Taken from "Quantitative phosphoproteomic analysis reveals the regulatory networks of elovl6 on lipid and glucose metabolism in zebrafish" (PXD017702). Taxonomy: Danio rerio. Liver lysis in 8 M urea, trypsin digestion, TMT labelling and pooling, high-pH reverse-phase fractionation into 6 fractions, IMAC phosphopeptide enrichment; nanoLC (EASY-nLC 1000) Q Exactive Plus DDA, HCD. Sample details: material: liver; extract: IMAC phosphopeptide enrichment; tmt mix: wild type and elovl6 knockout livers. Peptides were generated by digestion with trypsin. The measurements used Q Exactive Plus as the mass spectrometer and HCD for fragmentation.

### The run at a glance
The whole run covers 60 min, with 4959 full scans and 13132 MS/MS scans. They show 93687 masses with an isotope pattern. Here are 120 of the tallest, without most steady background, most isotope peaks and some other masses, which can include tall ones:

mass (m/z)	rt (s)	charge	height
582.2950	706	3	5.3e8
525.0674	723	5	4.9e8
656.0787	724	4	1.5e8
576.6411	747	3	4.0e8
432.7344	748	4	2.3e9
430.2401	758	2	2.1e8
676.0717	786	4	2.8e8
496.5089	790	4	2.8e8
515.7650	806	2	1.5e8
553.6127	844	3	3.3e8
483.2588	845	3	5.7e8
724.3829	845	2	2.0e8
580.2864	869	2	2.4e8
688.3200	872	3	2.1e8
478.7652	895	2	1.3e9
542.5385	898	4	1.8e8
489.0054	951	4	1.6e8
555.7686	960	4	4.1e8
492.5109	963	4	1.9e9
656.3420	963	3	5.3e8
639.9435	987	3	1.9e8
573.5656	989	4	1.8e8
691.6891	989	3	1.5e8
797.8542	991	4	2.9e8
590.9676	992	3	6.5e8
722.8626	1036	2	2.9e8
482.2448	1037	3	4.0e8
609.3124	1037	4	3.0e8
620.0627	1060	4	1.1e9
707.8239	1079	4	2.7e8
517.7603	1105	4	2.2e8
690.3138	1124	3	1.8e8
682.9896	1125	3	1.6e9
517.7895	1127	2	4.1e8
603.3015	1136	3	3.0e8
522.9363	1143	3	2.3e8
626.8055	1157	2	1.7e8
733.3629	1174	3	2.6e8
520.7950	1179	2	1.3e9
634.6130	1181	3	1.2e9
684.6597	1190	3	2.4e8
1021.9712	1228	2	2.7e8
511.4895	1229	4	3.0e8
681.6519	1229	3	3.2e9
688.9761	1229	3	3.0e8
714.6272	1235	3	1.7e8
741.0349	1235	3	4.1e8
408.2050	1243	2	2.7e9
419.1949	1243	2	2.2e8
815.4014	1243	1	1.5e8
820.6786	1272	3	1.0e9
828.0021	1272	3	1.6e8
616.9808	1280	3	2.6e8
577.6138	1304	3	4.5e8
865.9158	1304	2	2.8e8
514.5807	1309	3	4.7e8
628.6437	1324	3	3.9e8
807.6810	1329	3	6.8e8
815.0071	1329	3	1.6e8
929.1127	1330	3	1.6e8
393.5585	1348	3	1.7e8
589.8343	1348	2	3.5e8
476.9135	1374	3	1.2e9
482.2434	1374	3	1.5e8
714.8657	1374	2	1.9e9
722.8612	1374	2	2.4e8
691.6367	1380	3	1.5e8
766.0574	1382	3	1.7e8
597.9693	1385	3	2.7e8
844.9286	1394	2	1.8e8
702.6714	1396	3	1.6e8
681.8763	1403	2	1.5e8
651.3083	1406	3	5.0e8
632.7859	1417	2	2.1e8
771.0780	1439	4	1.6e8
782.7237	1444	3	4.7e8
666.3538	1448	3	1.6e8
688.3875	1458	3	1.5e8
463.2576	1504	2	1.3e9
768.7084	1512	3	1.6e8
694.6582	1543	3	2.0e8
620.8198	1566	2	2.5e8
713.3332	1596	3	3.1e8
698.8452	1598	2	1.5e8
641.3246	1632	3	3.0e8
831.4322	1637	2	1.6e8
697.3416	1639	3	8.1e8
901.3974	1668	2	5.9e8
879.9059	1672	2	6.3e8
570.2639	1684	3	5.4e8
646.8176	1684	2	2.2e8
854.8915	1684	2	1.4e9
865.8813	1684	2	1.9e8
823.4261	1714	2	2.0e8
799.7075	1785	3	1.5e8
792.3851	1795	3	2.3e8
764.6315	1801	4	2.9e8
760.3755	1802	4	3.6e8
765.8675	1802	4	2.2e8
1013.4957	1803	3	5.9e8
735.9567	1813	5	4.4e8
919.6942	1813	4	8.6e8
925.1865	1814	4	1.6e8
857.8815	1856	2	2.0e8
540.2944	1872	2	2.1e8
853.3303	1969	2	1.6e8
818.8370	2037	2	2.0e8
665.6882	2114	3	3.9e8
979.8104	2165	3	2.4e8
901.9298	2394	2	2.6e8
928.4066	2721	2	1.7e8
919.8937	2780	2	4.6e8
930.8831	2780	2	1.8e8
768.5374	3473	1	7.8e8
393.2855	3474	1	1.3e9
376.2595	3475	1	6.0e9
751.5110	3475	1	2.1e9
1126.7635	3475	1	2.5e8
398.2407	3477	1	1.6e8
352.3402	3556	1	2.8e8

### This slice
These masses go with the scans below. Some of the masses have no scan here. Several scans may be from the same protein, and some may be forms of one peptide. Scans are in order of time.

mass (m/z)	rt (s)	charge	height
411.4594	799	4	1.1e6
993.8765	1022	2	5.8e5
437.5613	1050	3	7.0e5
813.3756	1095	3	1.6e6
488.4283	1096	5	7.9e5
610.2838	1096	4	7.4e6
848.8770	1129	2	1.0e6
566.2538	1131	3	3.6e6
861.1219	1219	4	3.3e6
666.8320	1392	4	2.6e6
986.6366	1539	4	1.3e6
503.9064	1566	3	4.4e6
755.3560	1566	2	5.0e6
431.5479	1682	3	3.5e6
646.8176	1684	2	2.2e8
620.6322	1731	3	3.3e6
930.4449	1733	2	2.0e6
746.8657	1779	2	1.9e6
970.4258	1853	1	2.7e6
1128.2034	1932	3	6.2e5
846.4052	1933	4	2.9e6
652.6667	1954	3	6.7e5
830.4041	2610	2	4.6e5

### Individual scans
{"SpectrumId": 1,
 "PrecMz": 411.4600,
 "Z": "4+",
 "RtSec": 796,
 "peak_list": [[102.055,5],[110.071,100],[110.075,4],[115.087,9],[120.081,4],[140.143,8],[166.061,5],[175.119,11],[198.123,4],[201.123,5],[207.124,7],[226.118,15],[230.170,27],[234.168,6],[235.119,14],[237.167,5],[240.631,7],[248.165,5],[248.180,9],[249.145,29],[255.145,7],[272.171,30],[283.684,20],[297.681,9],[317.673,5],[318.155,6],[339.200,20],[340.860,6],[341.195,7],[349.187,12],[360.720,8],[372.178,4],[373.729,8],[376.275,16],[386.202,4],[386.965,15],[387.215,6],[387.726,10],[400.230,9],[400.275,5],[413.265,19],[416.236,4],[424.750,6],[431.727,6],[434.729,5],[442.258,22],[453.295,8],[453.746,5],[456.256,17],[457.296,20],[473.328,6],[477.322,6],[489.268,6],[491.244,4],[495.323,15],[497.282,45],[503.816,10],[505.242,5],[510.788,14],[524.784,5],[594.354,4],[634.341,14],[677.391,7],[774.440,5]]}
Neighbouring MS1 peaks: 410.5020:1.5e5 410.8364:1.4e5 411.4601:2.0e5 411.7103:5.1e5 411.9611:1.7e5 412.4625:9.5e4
Likeliest peptide: (tmt)-LGGHT(ph)PHHPQPR (prob. 99%)
Protein: DDB1- and CUL4-associated factor 1 (dcaf1, A0AC58GCH7)
Marked peaks:
m/z 110.071: Imm-H
m/z 175.119: y1
m/z 198.123: int. PQ-28
m/z 207.124: int. PH-28
m/z 226.118: int. PQ
m/z 230.170: intact tag
m/z 235.119: int. PH
m/z 240.631: y4-17^2
m/z 249.145: y4^2
m/z 255.145: y2-17
m/z 272.171: y2
m/z 297.681: b4^2
m/z 317.673: y5^2
m/z 339.200: b5-98^2
m/z 372.178: int. PHH
m/z 386.202: y6^2
m/z 386.965: precursor-98^4
m/z 387.215: precursor-98^4 M+1
m/z 387.726: b6-98^2
m/z 400.230: y3
m/z 400.275: b2
m/z 434.729: y7^2
m/z 456.256: b7-98^2
m/z 457.296: b3
m/z 497.282: y4
m/z 505.242: b7^2
m/z 524.784: b8-98^2
m/z 594.354: b4
m/z 634.341: y5
m/z 677.391: b5-98
m/z 774.440: b6-98

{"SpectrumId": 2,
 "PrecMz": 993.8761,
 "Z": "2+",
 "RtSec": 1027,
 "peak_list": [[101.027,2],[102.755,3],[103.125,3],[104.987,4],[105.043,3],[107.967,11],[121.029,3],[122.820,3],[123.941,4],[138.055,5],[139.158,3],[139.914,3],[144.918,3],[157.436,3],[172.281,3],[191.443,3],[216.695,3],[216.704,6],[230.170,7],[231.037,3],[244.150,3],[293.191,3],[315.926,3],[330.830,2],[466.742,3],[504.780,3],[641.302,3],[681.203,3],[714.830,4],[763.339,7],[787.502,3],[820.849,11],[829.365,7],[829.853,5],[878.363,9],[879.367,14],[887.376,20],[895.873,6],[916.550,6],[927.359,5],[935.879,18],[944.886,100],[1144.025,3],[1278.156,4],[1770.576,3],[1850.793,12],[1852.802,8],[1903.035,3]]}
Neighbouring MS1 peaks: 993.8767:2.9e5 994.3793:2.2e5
Likeliest peptide: not identified

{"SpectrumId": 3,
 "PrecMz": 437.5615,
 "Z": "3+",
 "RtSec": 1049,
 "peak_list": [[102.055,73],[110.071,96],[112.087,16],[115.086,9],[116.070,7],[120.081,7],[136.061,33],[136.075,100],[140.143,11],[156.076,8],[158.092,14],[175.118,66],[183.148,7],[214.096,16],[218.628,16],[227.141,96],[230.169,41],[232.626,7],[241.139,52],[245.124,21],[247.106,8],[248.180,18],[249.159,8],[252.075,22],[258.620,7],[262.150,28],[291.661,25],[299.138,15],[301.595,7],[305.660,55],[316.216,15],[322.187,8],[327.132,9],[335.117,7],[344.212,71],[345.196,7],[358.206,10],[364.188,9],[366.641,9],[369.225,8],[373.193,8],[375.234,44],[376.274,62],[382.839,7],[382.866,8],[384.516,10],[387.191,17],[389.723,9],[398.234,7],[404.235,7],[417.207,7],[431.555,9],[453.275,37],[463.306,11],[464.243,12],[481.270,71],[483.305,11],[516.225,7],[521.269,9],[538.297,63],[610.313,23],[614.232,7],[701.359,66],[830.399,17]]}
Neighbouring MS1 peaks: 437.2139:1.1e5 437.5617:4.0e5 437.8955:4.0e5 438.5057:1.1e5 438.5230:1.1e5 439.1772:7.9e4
Likeliest peptide: (tmt)-NHEYYLSR (prob. 99%)
Protein: 3'(2'),5'-bisphosphate nucleotidase 1 isoform X1 (bpnt1, A0ACD6B7E4)
Marked peaks:
m/z 102.055: Imm-E
m/z 110.071: Imm-H
m/z 112.087: Imm-R-17
m/z 136.075: Imm-Y
m/z 158.092: y1-17
m/z 175.118: y1
m/z 230.169: intact tag
m/z 232.626: b2-17^2
m/z 241.139: b2^2
m/z 245.124: y2-17
m/z 262.150: y2
m/z 299.138: int. YY-28
m/z 305.660: b3^2
m/z 316.216: a1
m/z 327.132: int. YY
m/z 344.212: b1
m/z 358.206: y3-17
m/z 364.188: int. YLS
m/z 375.234: y3
m/z 387.191: b4^2
m/z 431.555: precursor-18^3
m/z 453.275: a2
m/z 464.243: b2-17
m/z 481.270: b2
m/z 521.269: y4-17
m/z 538.297: y4
m/z 610.313: b3
m/z 701.359: y5
m/z 830.399: y6

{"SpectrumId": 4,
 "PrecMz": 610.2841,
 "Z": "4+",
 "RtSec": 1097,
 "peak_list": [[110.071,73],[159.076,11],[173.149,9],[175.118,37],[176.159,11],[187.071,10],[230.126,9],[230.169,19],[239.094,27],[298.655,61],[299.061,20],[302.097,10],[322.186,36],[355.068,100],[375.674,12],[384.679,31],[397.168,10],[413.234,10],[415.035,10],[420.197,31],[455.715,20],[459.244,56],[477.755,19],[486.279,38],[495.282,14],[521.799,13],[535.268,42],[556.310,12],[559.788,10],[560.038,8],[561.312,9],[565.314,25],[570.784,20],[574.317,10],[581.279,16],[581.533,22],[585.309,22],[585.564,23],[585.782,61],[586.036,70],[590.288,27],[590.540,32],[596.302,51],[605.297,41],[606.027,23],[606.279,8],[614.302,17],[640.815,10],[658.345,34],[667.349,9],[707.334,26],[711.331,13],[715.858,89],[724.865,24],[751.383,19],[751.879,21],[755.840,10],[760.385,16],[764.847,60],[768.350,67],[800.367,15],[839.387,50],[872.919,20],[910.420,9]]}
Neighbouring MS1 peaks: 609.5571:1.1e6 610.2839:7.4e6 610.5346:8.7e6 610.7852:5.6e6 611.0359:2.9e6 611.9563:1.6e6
Likeliest peptide: (tmt)-S(ph)K(tmt)AEDASADDAAGDHHFR (prob. 99%)
Protein: SERPINE1 mRNA-binding protein 1 isoform X1 (serbp1a, F1Q5Q3)
Marked peaks:
m/z 110.071: Imm-H
m/z 159.076: int. AS
m/z 175.118: y1
m/z 187.071: int. DA
m/z 230.126: y3^2
m/z 230.169: intact tag
m/z 298.655: y4^2
m/z 302.097: int. ADD
m/z 322.186: y2
m/z 375.674: y6-18^2
m/z 384.679: y6^2
m/z 397.168: b1
m/z 413.234: b3^2
m/z 420.197: y7^2
m/z 455.715: y8^2
m/z 459.244: y3
m/z 477.755: b4^2
m/z 486.279: b5-98^2
m/z 521.799: b6-98^2
m/z 535.268: b5^2
m/z 565.314: b7-98^2
m/z 570.784: b6^2
m/z 585.782: precursor-98^4
m/z 586.036: precursor-98^4 M+1
m/z 596.302: y4
m/z 605.297: b7-18^2
m/z 606.027: precursor-17^4
m/z 606.279: precursor-17^4 M+1
m/z 614.302: b7^2
m/z 640.815: b8-18^2
m/z 658.345: b9-98^2
m/z 707.334: b9^2
m/z 711.331: y5
m/z 715.858: b10-98^2
m/z 751.383: b11-98^2
m/z 751.879: b11-98^2 M+1
m/z 755.840: b10-18^2
m/z 764.847: b10^2
m/z 768.350: y6
m/z 800.367: b11^2
m/z 839.387: y7
m/z 872.919: b14-98^2
m/z 910.420: y8

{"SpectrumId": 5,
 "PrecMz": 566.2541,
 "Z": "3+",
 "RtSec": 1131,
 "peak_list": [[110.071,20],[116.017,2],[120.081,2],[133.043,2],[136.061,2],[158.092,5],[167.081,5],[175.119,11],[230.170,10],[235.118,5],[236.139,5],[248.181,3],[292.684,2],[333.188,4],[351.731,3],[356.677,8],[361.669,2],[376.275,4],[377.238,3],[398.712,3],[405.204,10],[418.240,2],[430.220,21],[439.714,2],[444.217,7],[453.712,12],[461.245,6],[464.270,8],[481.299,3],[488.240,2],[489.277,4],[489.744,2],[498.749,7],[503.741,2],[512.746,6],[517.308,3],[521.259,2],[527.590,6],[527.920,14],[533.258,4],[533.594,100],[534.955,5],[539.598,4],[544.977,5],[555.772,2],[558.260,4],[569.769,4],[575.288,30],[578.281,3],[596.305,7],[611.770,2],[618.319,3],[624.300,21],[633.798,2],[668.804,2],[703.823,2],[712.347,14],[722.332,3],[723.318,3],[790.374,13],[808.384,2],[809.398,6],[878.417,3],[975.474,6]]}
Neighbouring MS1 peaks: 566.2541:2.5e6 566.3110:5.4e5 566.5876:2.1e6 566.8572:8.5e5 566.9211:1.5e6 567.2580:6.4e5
Likeliest peptide: (tmt)-FSC(cam)PS(ph)PHNQSAR (prob. 99%)
Protein: Poly(A) RNA polymerase GLD2 (tent2, Q503I9)
Marked peaks:
m/z 110.071: Imm-H
m/z 120.081: Imm-F
m/z 133.043: Imm-C(cam)
m/z 158.092: y1-17
m/z 175.119: y1
m/z 230.170: intact tag
m/z 235.118: int. PH
m/z 333.188: y3
m/z 356.677: y6^2
m/z 377.238: b1
m/z 405.204: y7^2
m/z 439.714: y8-98^2
m/z 444.217: y4-17
m/z 461.245: y4
m/z 464.270: b2
m/z 488.240: y9-98^2
m/z 512.746: b7-98^2
m/z 533.594: precursor-98^3
m/z 558.260: y5-17
m/z 569.769: b8-98^2
m/z 575.288: y5
m/z 596.305: a3
m/z 611.770: y11-98^2
m/z 624.300: b3
m/z 633.798: b9-98^2
m/z 712.347: y6
m/z 790.374: b5-98
m/z 809.398: y7
m/z 878.417: y8-98
m/z 975.474: y9-98

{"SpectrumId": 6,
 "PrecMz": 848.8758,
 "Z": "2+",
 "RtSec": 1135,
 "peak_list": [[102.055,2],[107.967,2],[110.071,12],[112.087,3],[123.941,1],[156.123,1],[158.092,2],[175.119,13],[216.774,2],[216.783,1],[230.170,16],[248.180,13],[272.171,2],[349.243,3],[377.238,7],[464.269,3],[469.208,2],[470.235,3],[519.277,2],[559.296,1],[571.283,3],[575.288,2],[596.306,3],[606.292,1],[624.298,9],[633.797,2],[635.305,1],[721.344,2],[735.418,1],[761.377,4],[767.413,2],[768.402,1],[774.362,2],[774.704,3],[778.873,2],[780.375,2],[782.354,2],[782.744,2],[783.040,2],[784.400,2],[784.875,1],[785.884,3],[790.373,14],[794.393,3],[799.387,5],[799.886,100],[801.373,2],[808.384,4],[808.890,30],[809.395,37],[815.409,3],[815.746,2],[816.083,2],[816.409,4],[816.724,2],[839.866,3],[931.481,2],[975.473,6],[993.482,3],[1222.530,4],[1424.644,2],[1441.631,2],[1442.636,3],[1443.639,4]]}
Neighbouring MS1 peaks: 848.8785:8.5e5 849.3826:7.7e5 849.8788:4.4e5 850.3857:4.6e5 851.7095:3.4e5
The same neutral mass as scan 5, in a different charge state and at about the same time. Shared peaks include that scan's b1, b2, b3, y1, y5 and y7.
Likeliest peptide: (tmt)-FSC(cam)PS(ph)PHNQSAR (prob. 99%)
Protein: Poly(A) RNA polymerase GLD2 (tent2, Q503I9)
Marked peaks:
m/z 110.071: Imm-H
m/z 112.087: Imm-R-17
m/z 158.092: y1-17
m/z 175.119: y1
m/z 230.170: intact tag
m/z 349.243: a1
m/z 377.238: b1
m/z 464.269: b2
m/z 575.288: y5
m/z 596.306: a3
m/z 606.292: b3-18
m/z 624.298: b3
m/z 633.797: b9-98^2
m/z 790.373: b5-98
m/z 799.886: precursor-98^2
m/z 809.395: y7
m/z 839.866: precursor-18^2
m/z 975.473: y9-98
m/z 1222.530: y11-98
m/z 1424.644: b11-98

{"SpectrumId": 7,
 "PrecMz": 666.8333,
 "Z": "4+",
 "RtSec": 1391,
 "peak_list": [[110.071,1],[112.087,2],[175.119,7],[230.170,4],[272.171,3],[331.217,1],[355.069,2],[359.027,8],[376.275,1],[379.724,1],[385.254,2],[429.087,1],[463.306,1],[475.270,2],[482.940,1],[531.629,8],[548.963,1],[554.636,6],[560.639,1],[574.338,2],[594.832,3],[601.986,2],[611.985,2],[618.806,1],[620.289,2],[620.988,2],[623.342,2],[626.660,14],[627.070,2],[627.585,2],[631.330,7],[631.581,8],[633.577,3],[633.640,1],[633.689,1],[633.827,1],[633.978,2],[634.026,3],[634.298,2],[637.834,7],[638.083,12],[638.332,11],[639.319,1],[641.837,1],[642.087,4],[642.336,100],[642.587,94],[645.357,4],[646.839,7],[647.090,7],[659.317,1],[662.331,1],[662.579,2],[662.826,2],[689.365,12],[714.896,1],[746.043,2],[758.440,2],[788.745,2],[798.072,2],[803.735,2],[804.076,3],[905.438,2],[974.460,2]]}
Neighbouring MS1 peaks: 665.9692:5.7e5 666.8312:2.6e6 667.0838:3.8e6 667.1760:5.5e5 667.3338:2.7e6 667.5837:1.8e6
Likeliest peptide: (tmt)-TSGVDTDS(ph)FRTPTNTPHRPLR (prob. 90%)
Protein: FERM domain-containing protein 6 (frmd6, Q503U6)
Marked peaks:
m/z 110.071: Imm-H
m/z 112.087: Imm-R-17
m/z 175.119: y1
m/z 230.170: intact tag
m/z 331.217: b1
m/z 379.724: y6-17^2
m/z 385.254: y3
m/z 475.270: b3
m/z 531.629: y13^3
m/z 574.338: b4
m/z 594.832: y10^2
m/z 639.319: b10-98^2
m/z 642.336: precursor-98^4
m/z 642.587: precursor-98^4 M+1
m/z 645.357: y11^2
m/z 659.317: y16^3
m/z 662.331: precursor-18^4
m/z 662.579: precursor-17^4
m/z 662.826: precursor-17^4 M+1
m/z 689.365: b5
m/z 714.896: y12-17^2
m/z 758.440: y6-17
m/z 905.438: b7
m/z 974.460: b8-98

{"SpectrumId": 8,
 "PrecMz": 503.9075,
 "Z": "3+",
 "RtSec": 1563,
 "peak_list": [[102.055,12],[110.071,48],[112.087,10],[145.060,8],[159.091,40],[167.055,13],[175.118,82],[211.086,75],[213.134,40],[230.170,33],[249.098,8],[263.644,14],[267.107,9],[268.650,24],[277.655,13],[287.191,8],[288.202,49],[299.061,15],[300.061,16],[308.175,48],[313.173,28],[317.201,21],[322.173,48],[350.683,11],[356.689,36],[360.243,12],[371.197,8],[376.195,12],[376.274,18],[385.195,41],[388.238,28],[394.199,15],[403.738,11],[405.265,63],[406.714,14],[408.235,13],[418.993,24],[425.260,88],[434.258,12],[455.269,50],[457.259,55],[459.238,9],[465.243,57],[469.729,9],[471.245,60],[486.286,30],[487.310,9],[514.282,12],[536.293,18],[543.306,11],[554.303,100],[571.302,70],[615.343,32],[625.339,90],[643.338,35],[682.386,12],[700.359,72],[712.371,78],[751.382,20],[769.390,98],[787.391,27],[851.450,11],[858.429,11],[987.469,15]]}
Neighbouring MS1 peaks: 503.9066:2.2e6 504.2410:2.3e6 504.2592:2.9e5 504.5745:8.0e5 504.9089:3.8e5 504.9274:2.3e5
Likeliest peptide: (tmt)-SAS(ph)WGSAEHLR (prob. 99%)
Protein: Protein FAM117A isoform X1 (fam117aa, A0ACD6B629)
Marked peaks:
m/z 102.055: Imm-E
m/z 110.071: Imm-H
m/z 112.087: Imm-R-17
m/z 145.060: int. GS
m/z 159.091: Imm-W
m/z 175.118: y1
m/z 213.134: y3^2
m/z 230.170: intact tag
m/z 249.098: int. EH-18
m/z 267.107: int. EH
m/z 268.650: y4-18^2
m/z 277.655: y4^2
m/z 288.202: y2
m/z 313.173: y5^2
m/z 317.201: b1
m/z 356.689: y6^2
m/z 360.243: a2
m/z 376.195: y7-18^2
m/z 385.195: y7^2
m/z 388.238: b2
m/z 408.235: y3-17
m/z 425.260: y3
m/z 457.259: b3-98
m/z 469.729: y8-17^2
m/z 471.245: precursor-98^3
m/z 536.293: y4-18
m/z 554.303: y4
m/z 625.339: y5
m/z 643.338: b4-98
m/z 700.359: b5-98
m/z 712.371: y6
m/z 751.382: y7-18
m/z 769.390: y7
m/z 787.391: b6-98
m/z 858.429: b7-98
m/z 987.469: b8-98

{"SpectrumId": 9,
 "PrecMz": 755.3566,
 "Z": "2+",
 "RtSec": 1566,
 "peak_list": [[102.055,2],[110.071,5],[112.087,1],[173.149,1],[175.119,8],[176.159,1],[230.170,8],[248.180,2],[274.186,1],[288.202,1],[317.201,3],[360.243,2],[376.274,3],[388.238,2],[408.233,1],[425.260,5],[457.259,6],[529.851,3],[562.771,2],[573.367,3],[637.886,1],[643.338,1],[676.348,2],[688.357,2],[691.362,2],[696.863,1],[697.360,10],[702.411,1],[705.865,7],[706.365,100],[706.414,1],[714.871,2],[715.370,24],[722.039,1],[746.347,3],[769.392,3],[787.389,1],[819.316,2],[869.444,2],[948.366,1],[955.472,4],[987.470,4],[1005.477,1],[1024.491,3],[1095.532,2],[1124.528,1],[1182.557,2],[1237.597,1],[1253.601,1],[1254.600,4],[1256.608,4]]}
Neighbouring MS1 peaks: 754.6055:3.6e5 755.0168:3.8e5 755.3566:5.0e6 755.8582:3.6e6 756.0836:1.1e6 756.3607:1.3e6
Same neutral mass as scan 8, in a different charge state and at about the same time. Recurring here: that scan's b1, b2, y1, y2, y3 and y7.
Likeliest peptide: (tmt)-SAS(ph)WGSAEHLR (prob. 99%)
Protein: Protein FAM117A isoform X1 (fam117aa, A0ACD6B629)
Marked peaks:
m/z 102.055: Imm-E
m/z 110.071: Imm-H
m/z 112.087: Imm-R-17
m/z 175.119: y1
m/z 230.170: intact tag
m/z 288.202: y2
m/z 317.201: b1
m/z 360.243: a2
m/z 388.238: b2
m/z 408.233: y3-17
m/z 425.260: y3
m/z 457.259: b3-98
m/z 562.771: b9-98^2
m/z 643.338: b4-98
m/z 706.365: precursor-98^2
m/z 746.347: precursor-18^2
m/z 769.392: y7
m/z 787.389: b6-98
m/z 955.472: y8
m/z 987.470: b8-98
m/z 1024.491: y9-98
m/z 1095.532: y10-98
m/z 1124.528: b9-98

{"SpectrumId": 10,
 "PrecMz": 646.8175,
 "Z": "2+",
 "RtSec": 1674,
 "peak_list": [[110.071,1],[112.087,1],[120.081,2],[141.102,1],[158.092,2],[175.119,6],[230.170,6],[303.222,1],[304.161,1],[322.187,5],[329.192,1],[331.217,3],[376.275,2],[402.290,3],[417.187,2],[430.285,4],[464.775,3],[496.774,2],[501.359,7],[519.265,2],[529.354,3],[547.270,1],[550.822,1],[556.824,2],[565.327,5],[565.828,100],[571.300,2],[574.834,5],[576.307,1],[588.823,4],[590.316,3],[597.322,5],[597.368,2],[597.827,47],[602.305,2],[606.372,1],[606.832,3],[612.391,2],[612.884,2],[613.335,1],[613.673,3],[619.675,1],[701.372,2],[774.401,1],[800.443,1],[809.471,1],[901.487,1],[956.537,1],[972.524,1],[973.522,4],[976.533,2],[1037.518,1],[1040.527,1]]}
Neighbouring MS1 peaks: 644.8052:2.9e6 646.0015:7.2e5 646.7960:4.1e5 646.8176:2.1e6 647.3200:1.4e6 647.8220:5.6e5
Likeliest peptide: (tmt)-TVVM(ox)GAS(ph)FR (prob. 99%)
Protein: Transaldolase (taldo1, Q6P6Y0)
Marked peaks:
m/z 112.087: Imm-R-17
m/z 120.081: Imm-F
m/z 158.092: y1-17
m/z 175.119: y1
m/z 230.170: intact tag
m/z 303.222: a1
m/z 322.187: y2
m/z 331.217: b1
m/z 402.290: a2
m/z 430.285: b2
m/z 501.359: a3
m/z 519.265: y5-98
m/z 529.354: b3
m/z 597.827: precursor-98^2
m/z 612.391: b4-64

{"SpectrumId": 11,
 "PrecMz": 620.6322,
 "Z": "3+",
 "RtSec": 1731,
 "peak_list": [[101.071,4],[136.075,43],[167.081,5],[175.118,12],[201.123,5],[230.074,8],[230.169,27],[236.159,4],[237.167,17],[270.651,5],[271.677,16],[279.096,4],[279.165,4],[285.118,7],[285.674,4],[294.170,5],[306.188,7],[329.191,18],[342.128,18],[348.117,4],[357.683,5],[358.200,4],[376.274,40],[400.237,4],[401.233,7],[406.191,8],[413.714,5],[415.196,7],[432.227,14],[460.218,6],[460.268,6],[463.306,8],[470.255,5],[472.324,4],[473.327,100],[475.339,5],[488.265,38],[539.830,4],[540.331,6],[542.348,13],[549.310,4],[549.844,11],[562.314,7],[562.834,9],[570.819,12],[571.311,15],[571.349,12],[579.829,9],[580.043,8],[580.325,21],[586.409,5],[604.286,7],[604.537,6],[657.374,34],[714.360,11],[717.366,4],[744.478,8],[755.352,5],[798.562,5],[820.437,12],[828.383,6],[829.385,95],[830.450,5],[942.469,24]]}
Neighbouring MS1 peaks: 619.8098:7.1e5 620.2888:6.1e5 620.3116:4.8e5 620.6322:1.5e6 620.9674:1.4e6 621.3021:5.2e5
Likeliest peptide: (tmt)-GNSPEDIYDS(ph)PK(tmt) (prob. 99%)
Protein: Discoidin, CUB and LCCL domain-containing 1 (dcbld1, F1QGI1)
Marked peaks:
m/z 136.075: Imm-Y
m/z 230.169: intact tag
m/z 237.167: y2^2
m/z 271.677: y3-98^2
m/z 279.096: int. YD
m/z 329.191: y4-98^2
m/z 342.128: int. PED
m/z 376.274: y1
m/z 401.233: b2
m/z 460.268: a3
m/z 470.255: b3-18
m/z 473.327: y2
m/z 488.265: b3
m/z 542.348: y3-98
m/z 657.374: y4-98
m/z 714.360: b5
m/z 755.352: y4
m/z 820.437: y5-98
m/z 829.385: b6
m/z 942.469: b7

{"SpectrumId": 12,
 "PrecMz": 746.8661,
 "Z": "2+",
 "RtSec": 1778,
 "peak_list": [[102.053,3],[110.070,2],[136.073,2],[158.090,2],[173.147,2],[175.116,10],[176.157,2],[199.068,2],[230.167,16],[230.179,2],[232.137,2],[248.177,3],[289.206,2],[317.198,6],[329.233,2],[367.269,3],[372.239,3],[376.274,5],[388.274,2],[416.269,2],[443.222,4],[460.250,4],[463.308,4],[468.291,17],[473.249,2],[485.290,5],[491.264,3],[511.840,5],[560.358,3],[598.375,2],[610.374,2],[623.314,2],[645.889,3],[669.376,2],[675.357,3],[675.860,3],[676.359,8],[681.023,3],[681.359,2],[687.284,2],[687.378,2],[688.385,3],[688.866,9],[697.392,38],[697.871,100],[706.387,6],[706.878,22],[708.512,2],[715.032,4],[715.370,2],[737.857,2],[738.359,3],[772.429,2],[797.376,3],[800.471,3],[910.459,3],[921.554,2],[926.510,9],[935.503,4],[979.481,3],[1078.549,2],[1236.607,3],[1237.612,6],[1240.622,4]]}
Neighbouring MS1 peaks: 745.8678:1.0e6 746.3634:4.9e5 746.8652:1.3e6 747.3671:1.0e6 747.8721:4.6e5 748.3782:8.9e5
Likeliest peptide: (tmt)-SVS(ph)LSSYPTSR (prob. 99%)
Protein: Protein capicua homolog (cicb, A0A8M2BKS3)
Marked peaks:
m/z 136.073: Imm-Y
m/z 158.090: y1-17
m/z 175.116: y1
m/z 289.206: a1
m/z 317.198: b1
m/z 388.274: a2
m/z 416.269: b2
m/z 443.222: y4-17
m/z 460.250: y4
m/z 485.290: b3-98
m/z 598.375: b4-98
m/z 623.314: y5
m/z 697.871: precursor-98^2
m/z 737.857: precursor-18^2
m/z 738.359: precursor-18^2 M+1
m/z 797.376: y7
m/z 910.459: y8
m/z 935.503: b7-98
m/z 979.481: y9-98
m/z 1078.549: y10-98

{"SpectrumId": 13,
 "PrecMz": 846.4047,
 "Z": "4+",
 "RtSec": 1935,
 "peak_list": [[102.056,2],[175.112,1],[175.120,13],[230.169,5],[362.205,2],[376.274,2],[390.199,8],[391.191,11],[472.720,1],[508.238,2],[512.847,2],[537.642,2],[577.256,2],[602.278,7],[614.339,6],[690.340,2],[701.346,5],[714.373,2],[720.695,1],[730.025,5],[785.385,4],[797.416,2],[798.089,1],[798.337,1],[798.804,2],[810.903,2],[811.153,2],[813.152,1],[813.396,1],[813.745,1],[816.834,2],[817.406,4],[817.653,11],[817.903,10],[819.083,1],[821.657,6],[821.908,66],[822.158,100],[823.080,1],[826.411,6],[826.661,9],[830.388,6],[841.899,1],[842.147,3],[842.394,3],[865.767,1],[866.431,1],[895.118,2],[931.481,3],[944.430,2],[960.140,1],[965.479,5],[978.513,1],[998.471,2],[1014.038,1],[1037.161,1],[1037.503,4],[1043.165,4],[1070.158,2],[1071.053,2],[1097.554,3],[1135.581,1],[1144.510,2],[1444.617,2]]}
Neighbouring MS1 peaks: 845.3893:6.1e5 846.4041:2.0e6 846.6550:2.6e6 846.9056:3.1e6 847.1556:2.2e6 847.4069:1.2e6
Likeliest peptide: (tmt)-C(cam)PDVENAENADTERK(tmt)PS(ph)LQIADTDR (prob. 85%) / (tmt)-C(cam)PDVENAENADT(ph)ERK(tmt)PSLQIADTDR (prob. 15%)
Protein: Phospholipid phosphatase 2 (plpp2a, E7F890)
Marked peaks under the best match:
m/z 102.056: Imm-E
m/z 175.120: y1
m/z 230.169: intact tag
m/z 362.205: a1
m/z 390.199: b1
m/z 391.191: y3
m/z 577.256: y5
m/z 602.278: b3
m/z 690.340: y6
m/z 701.346: b4
m/z 730.025: b15^3
m/z 821.908: precursor-98^4
m/z 822.158: precursor-98^4 M+1
m/z 830.388: b5
m/z 841.899: precursor-18^4
m/z 842.147: precursor-17^4
m/z 842.394: precursor-17^4 M+1
m/z 931.481: y8
m/z 944.430: b6
m/z 978.513: y15-98^2
m/z 998.471: y24^3
m/z 1014.038: y16-98^2
m/z 1070.158: b24^3
m/z 1071.053: y17-98^2
m/z 1097.554: y10-98
m/z 1135.581: y18-98^2
m/z 1144.510: b8
m/z 1444.617: b11

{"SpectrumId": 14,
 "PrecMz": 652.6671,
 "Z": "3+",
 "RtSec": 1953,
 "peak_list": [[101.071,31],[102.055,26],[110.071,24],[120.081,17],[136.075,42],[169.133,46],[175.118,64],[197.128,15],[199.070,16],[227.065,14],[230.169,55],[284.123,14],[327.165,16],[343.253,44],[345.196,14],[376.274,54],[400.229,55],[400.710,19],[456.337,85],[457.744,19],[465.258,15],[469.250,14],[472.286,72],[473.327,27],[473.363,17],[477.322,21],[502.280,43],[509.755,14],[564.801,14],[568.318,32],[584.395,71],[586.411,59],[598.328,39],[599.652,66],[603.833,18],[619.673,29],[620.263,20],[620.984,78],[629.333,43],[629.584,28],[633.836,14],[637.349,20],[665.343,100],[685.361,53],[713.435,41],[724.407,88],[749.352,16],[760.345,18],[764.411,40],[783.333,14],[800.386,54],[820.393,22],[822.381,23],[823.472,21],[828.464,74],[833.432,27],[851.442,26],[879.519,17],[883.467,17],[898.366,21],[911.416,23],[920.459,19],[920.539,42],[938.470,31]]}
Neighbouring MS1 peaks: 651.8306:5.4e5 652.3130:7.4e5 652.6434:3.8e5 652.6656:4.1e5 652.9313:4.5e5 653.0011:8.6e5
Likeliest peptide: (tmt)-QSGYVSSPVGVVS(ph)PGAR (prob. 99%)
Protein: Protein capicua homolog (cicb, A0A8M2BKS3)
Marked peaks:
m/z 101.071: Imm-Q
m/z 136.075: Imm-Y
m/z 175.118: y1
m/z 230.169: intact tag
m/z 400.229: y4
m/z 469.250: y5-98
m/z 502.280: b3
m/z 509.755: y10^2
m/z 568.318: y6-98
m/z 637.349: a4
m/z 665.343: b4
m/z 724.407: y8-98
m/z 764.411: b5
m/z 822.381: y8
m/z 823.472: y9-98
m/z 833.432: b6-18
m/z 851.442: b6
m/z 920.459: b7-18
m/z 938.470: b7

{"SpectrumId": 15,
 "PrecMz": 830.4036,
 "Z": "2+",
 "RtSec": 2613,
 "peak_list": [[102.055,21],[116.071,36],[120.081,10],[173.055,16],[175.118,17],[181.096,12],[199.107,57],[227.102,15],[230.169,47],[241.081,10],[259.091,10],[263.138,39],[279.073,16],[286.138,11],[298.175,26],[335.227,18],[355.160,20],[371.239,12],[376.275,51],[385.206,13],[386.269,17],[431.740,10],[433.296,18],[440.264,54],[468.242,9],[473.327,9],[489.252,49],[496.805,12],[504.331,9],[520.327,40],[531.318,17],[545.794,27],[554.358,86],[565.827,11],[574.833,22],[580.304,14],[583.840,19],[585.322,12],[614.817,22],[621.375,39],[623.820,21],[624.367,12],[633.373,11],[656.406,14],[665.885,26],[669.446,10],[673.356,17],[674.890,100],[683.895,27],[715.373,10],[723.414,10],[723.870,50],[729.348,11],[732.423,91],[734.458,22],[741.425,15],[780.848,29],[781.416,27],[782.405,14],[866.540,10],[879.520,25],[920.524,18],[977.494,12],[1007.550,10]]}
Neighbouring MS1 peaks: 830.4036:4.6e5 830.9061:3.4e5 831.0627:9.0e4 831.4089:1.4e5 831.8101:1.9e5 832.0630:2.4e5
Likeliest peptide: (tmt)-RVS(ph)PLDLSSVT(ph)P (prob. 90%)
Protein: Cyclosome subunit 8 (cdc23, Q7ZVH3)
Marked peaks:
m/z 116.071: y1
m/z 199.107: y2-98
m/z 230.169: intact tag
m/z 279.073: y2-18
m/z 298.175: y3-98
m/z 385.206: y4-98
m/z 386.269: b1
m/z 440.264: b6-98^2
m/z 489.252: b6^2
m/z 496.805: b7-98^2
m/z 545.794: b7^2
m/z 554.358: b3-98
m/z 580.304: b8-18^2
m/z 583.840: b9-98^2
m/z 585.322: y6-98
m/z 623.820: b9-18^2
m/z 633.373: b10-98^2
m/z 673.356: b10-18^2
m/z 781.416: precursor-98^2
m/z 879.520: b6-98
m/z 977.494: b6

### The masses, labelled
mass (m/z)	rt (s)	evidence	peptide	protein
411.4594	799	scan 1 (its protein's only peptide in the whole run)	(tmt)-LGGHT(ph)PHHPQPR	dcaf1 (rests on one peptide)
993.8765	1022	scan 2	unknown	-
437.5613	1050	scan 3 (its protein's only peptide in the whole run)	(tmt)-NHEYYLSR	bpnt1 (rests on one peptide)
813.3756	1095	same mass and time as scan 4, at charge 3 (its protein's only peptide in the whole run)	(tmt)-S(ph)K(tmt)AEDASADDAAGDHHFR	serbp1a (rests on one peptide)
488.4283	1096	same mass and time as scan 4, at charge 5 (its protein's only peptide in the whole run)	(tmt)-S(ph)K(tmt)AEDASADDAAGDHHFR	serbp1a (rests on one peptide)
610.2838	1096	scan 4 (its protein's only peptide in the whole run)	(tmt)-S(ph)K(tmt)AEDASADDAAGDHHFR	serbp1a (rests on one peptide)
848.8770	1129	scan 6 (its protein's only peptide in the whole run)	(tmt)-FSC(cam)PS(ph)PHNQSAR	tent2 (rests on one peptide)
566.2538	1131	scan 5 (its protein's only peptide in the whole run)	(tmt)-FSC(cam)PS(ph)PHNQSAR	tent2 (rests on one peptide)
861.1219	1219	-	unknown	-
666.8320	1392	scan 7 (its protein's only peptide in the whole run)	(tmt)-TSGVDTDS(ph)FRTPTNTPHRPLR	frmd6 (rests on one peptide)
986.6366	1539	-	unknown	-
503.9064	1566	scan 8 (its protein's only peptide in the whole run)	(tmt)-SAS(ph)WGSAEHLR	fam117aa (rests on one peptide)
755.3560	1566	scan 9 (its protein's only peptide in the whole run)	(tmt)-SAS(ph)WGSAEHLR	fam117aa (rests on one peptide)
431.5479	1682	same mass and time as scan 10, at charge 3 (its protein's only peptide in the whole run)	(tmt)-TVVM(ox)GAS(ph)FR	taldo1 (rests on one peptide)
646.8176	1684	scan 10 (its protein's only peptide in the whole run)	(tmt)-TVVM(ox)GAS(ph)FR	taldo1 (rests on one peptide)
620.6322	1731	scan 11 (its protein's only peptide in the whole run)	(tmt)-GNSPEDIYDS(ph)PK(tmt)	dcbld1 (rests on one peptide)
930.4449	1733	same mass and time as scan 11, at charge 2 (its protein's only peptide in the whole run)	(tmt)-GNSPEDIYDS(ph)PK(tmt)	dcbld1 (rests on one peptide)
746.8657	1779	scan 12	(tmt)-SVS(ph)LSSYPTSR	cicb
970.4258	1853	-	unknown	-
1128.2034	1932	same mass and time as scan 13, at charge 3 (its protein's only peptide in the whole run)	(tmt)-C(cam)PDVENAENADTERK(tmt)PS(ph)LQIADTDR (site uncertain)	plpp2a (rests on one peptide)
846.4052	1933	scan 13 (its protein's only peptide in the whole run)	(tmt)-C(cam)PDVENAENADTERK(tmt)PS(ph)LQIADTDR (site uncertain)	plpp2a (rests on one peptide)
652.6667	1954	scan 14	(tmt)-QSGYVSSPVGVVS(ph)PGAR	cicb
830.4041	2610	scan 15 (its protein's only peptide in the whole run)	(tmt)-RVS(ph)PLDLSSVT(ph)P	cdc23 (rests on one peptide)

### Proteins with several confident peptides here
- Scans 12 and 14: 2 peptides of Protein capicua homolog (cicb, A0A8M2BKS3). These scans cover residues 1654-1664 and 1900-1916 of its 2632 residues.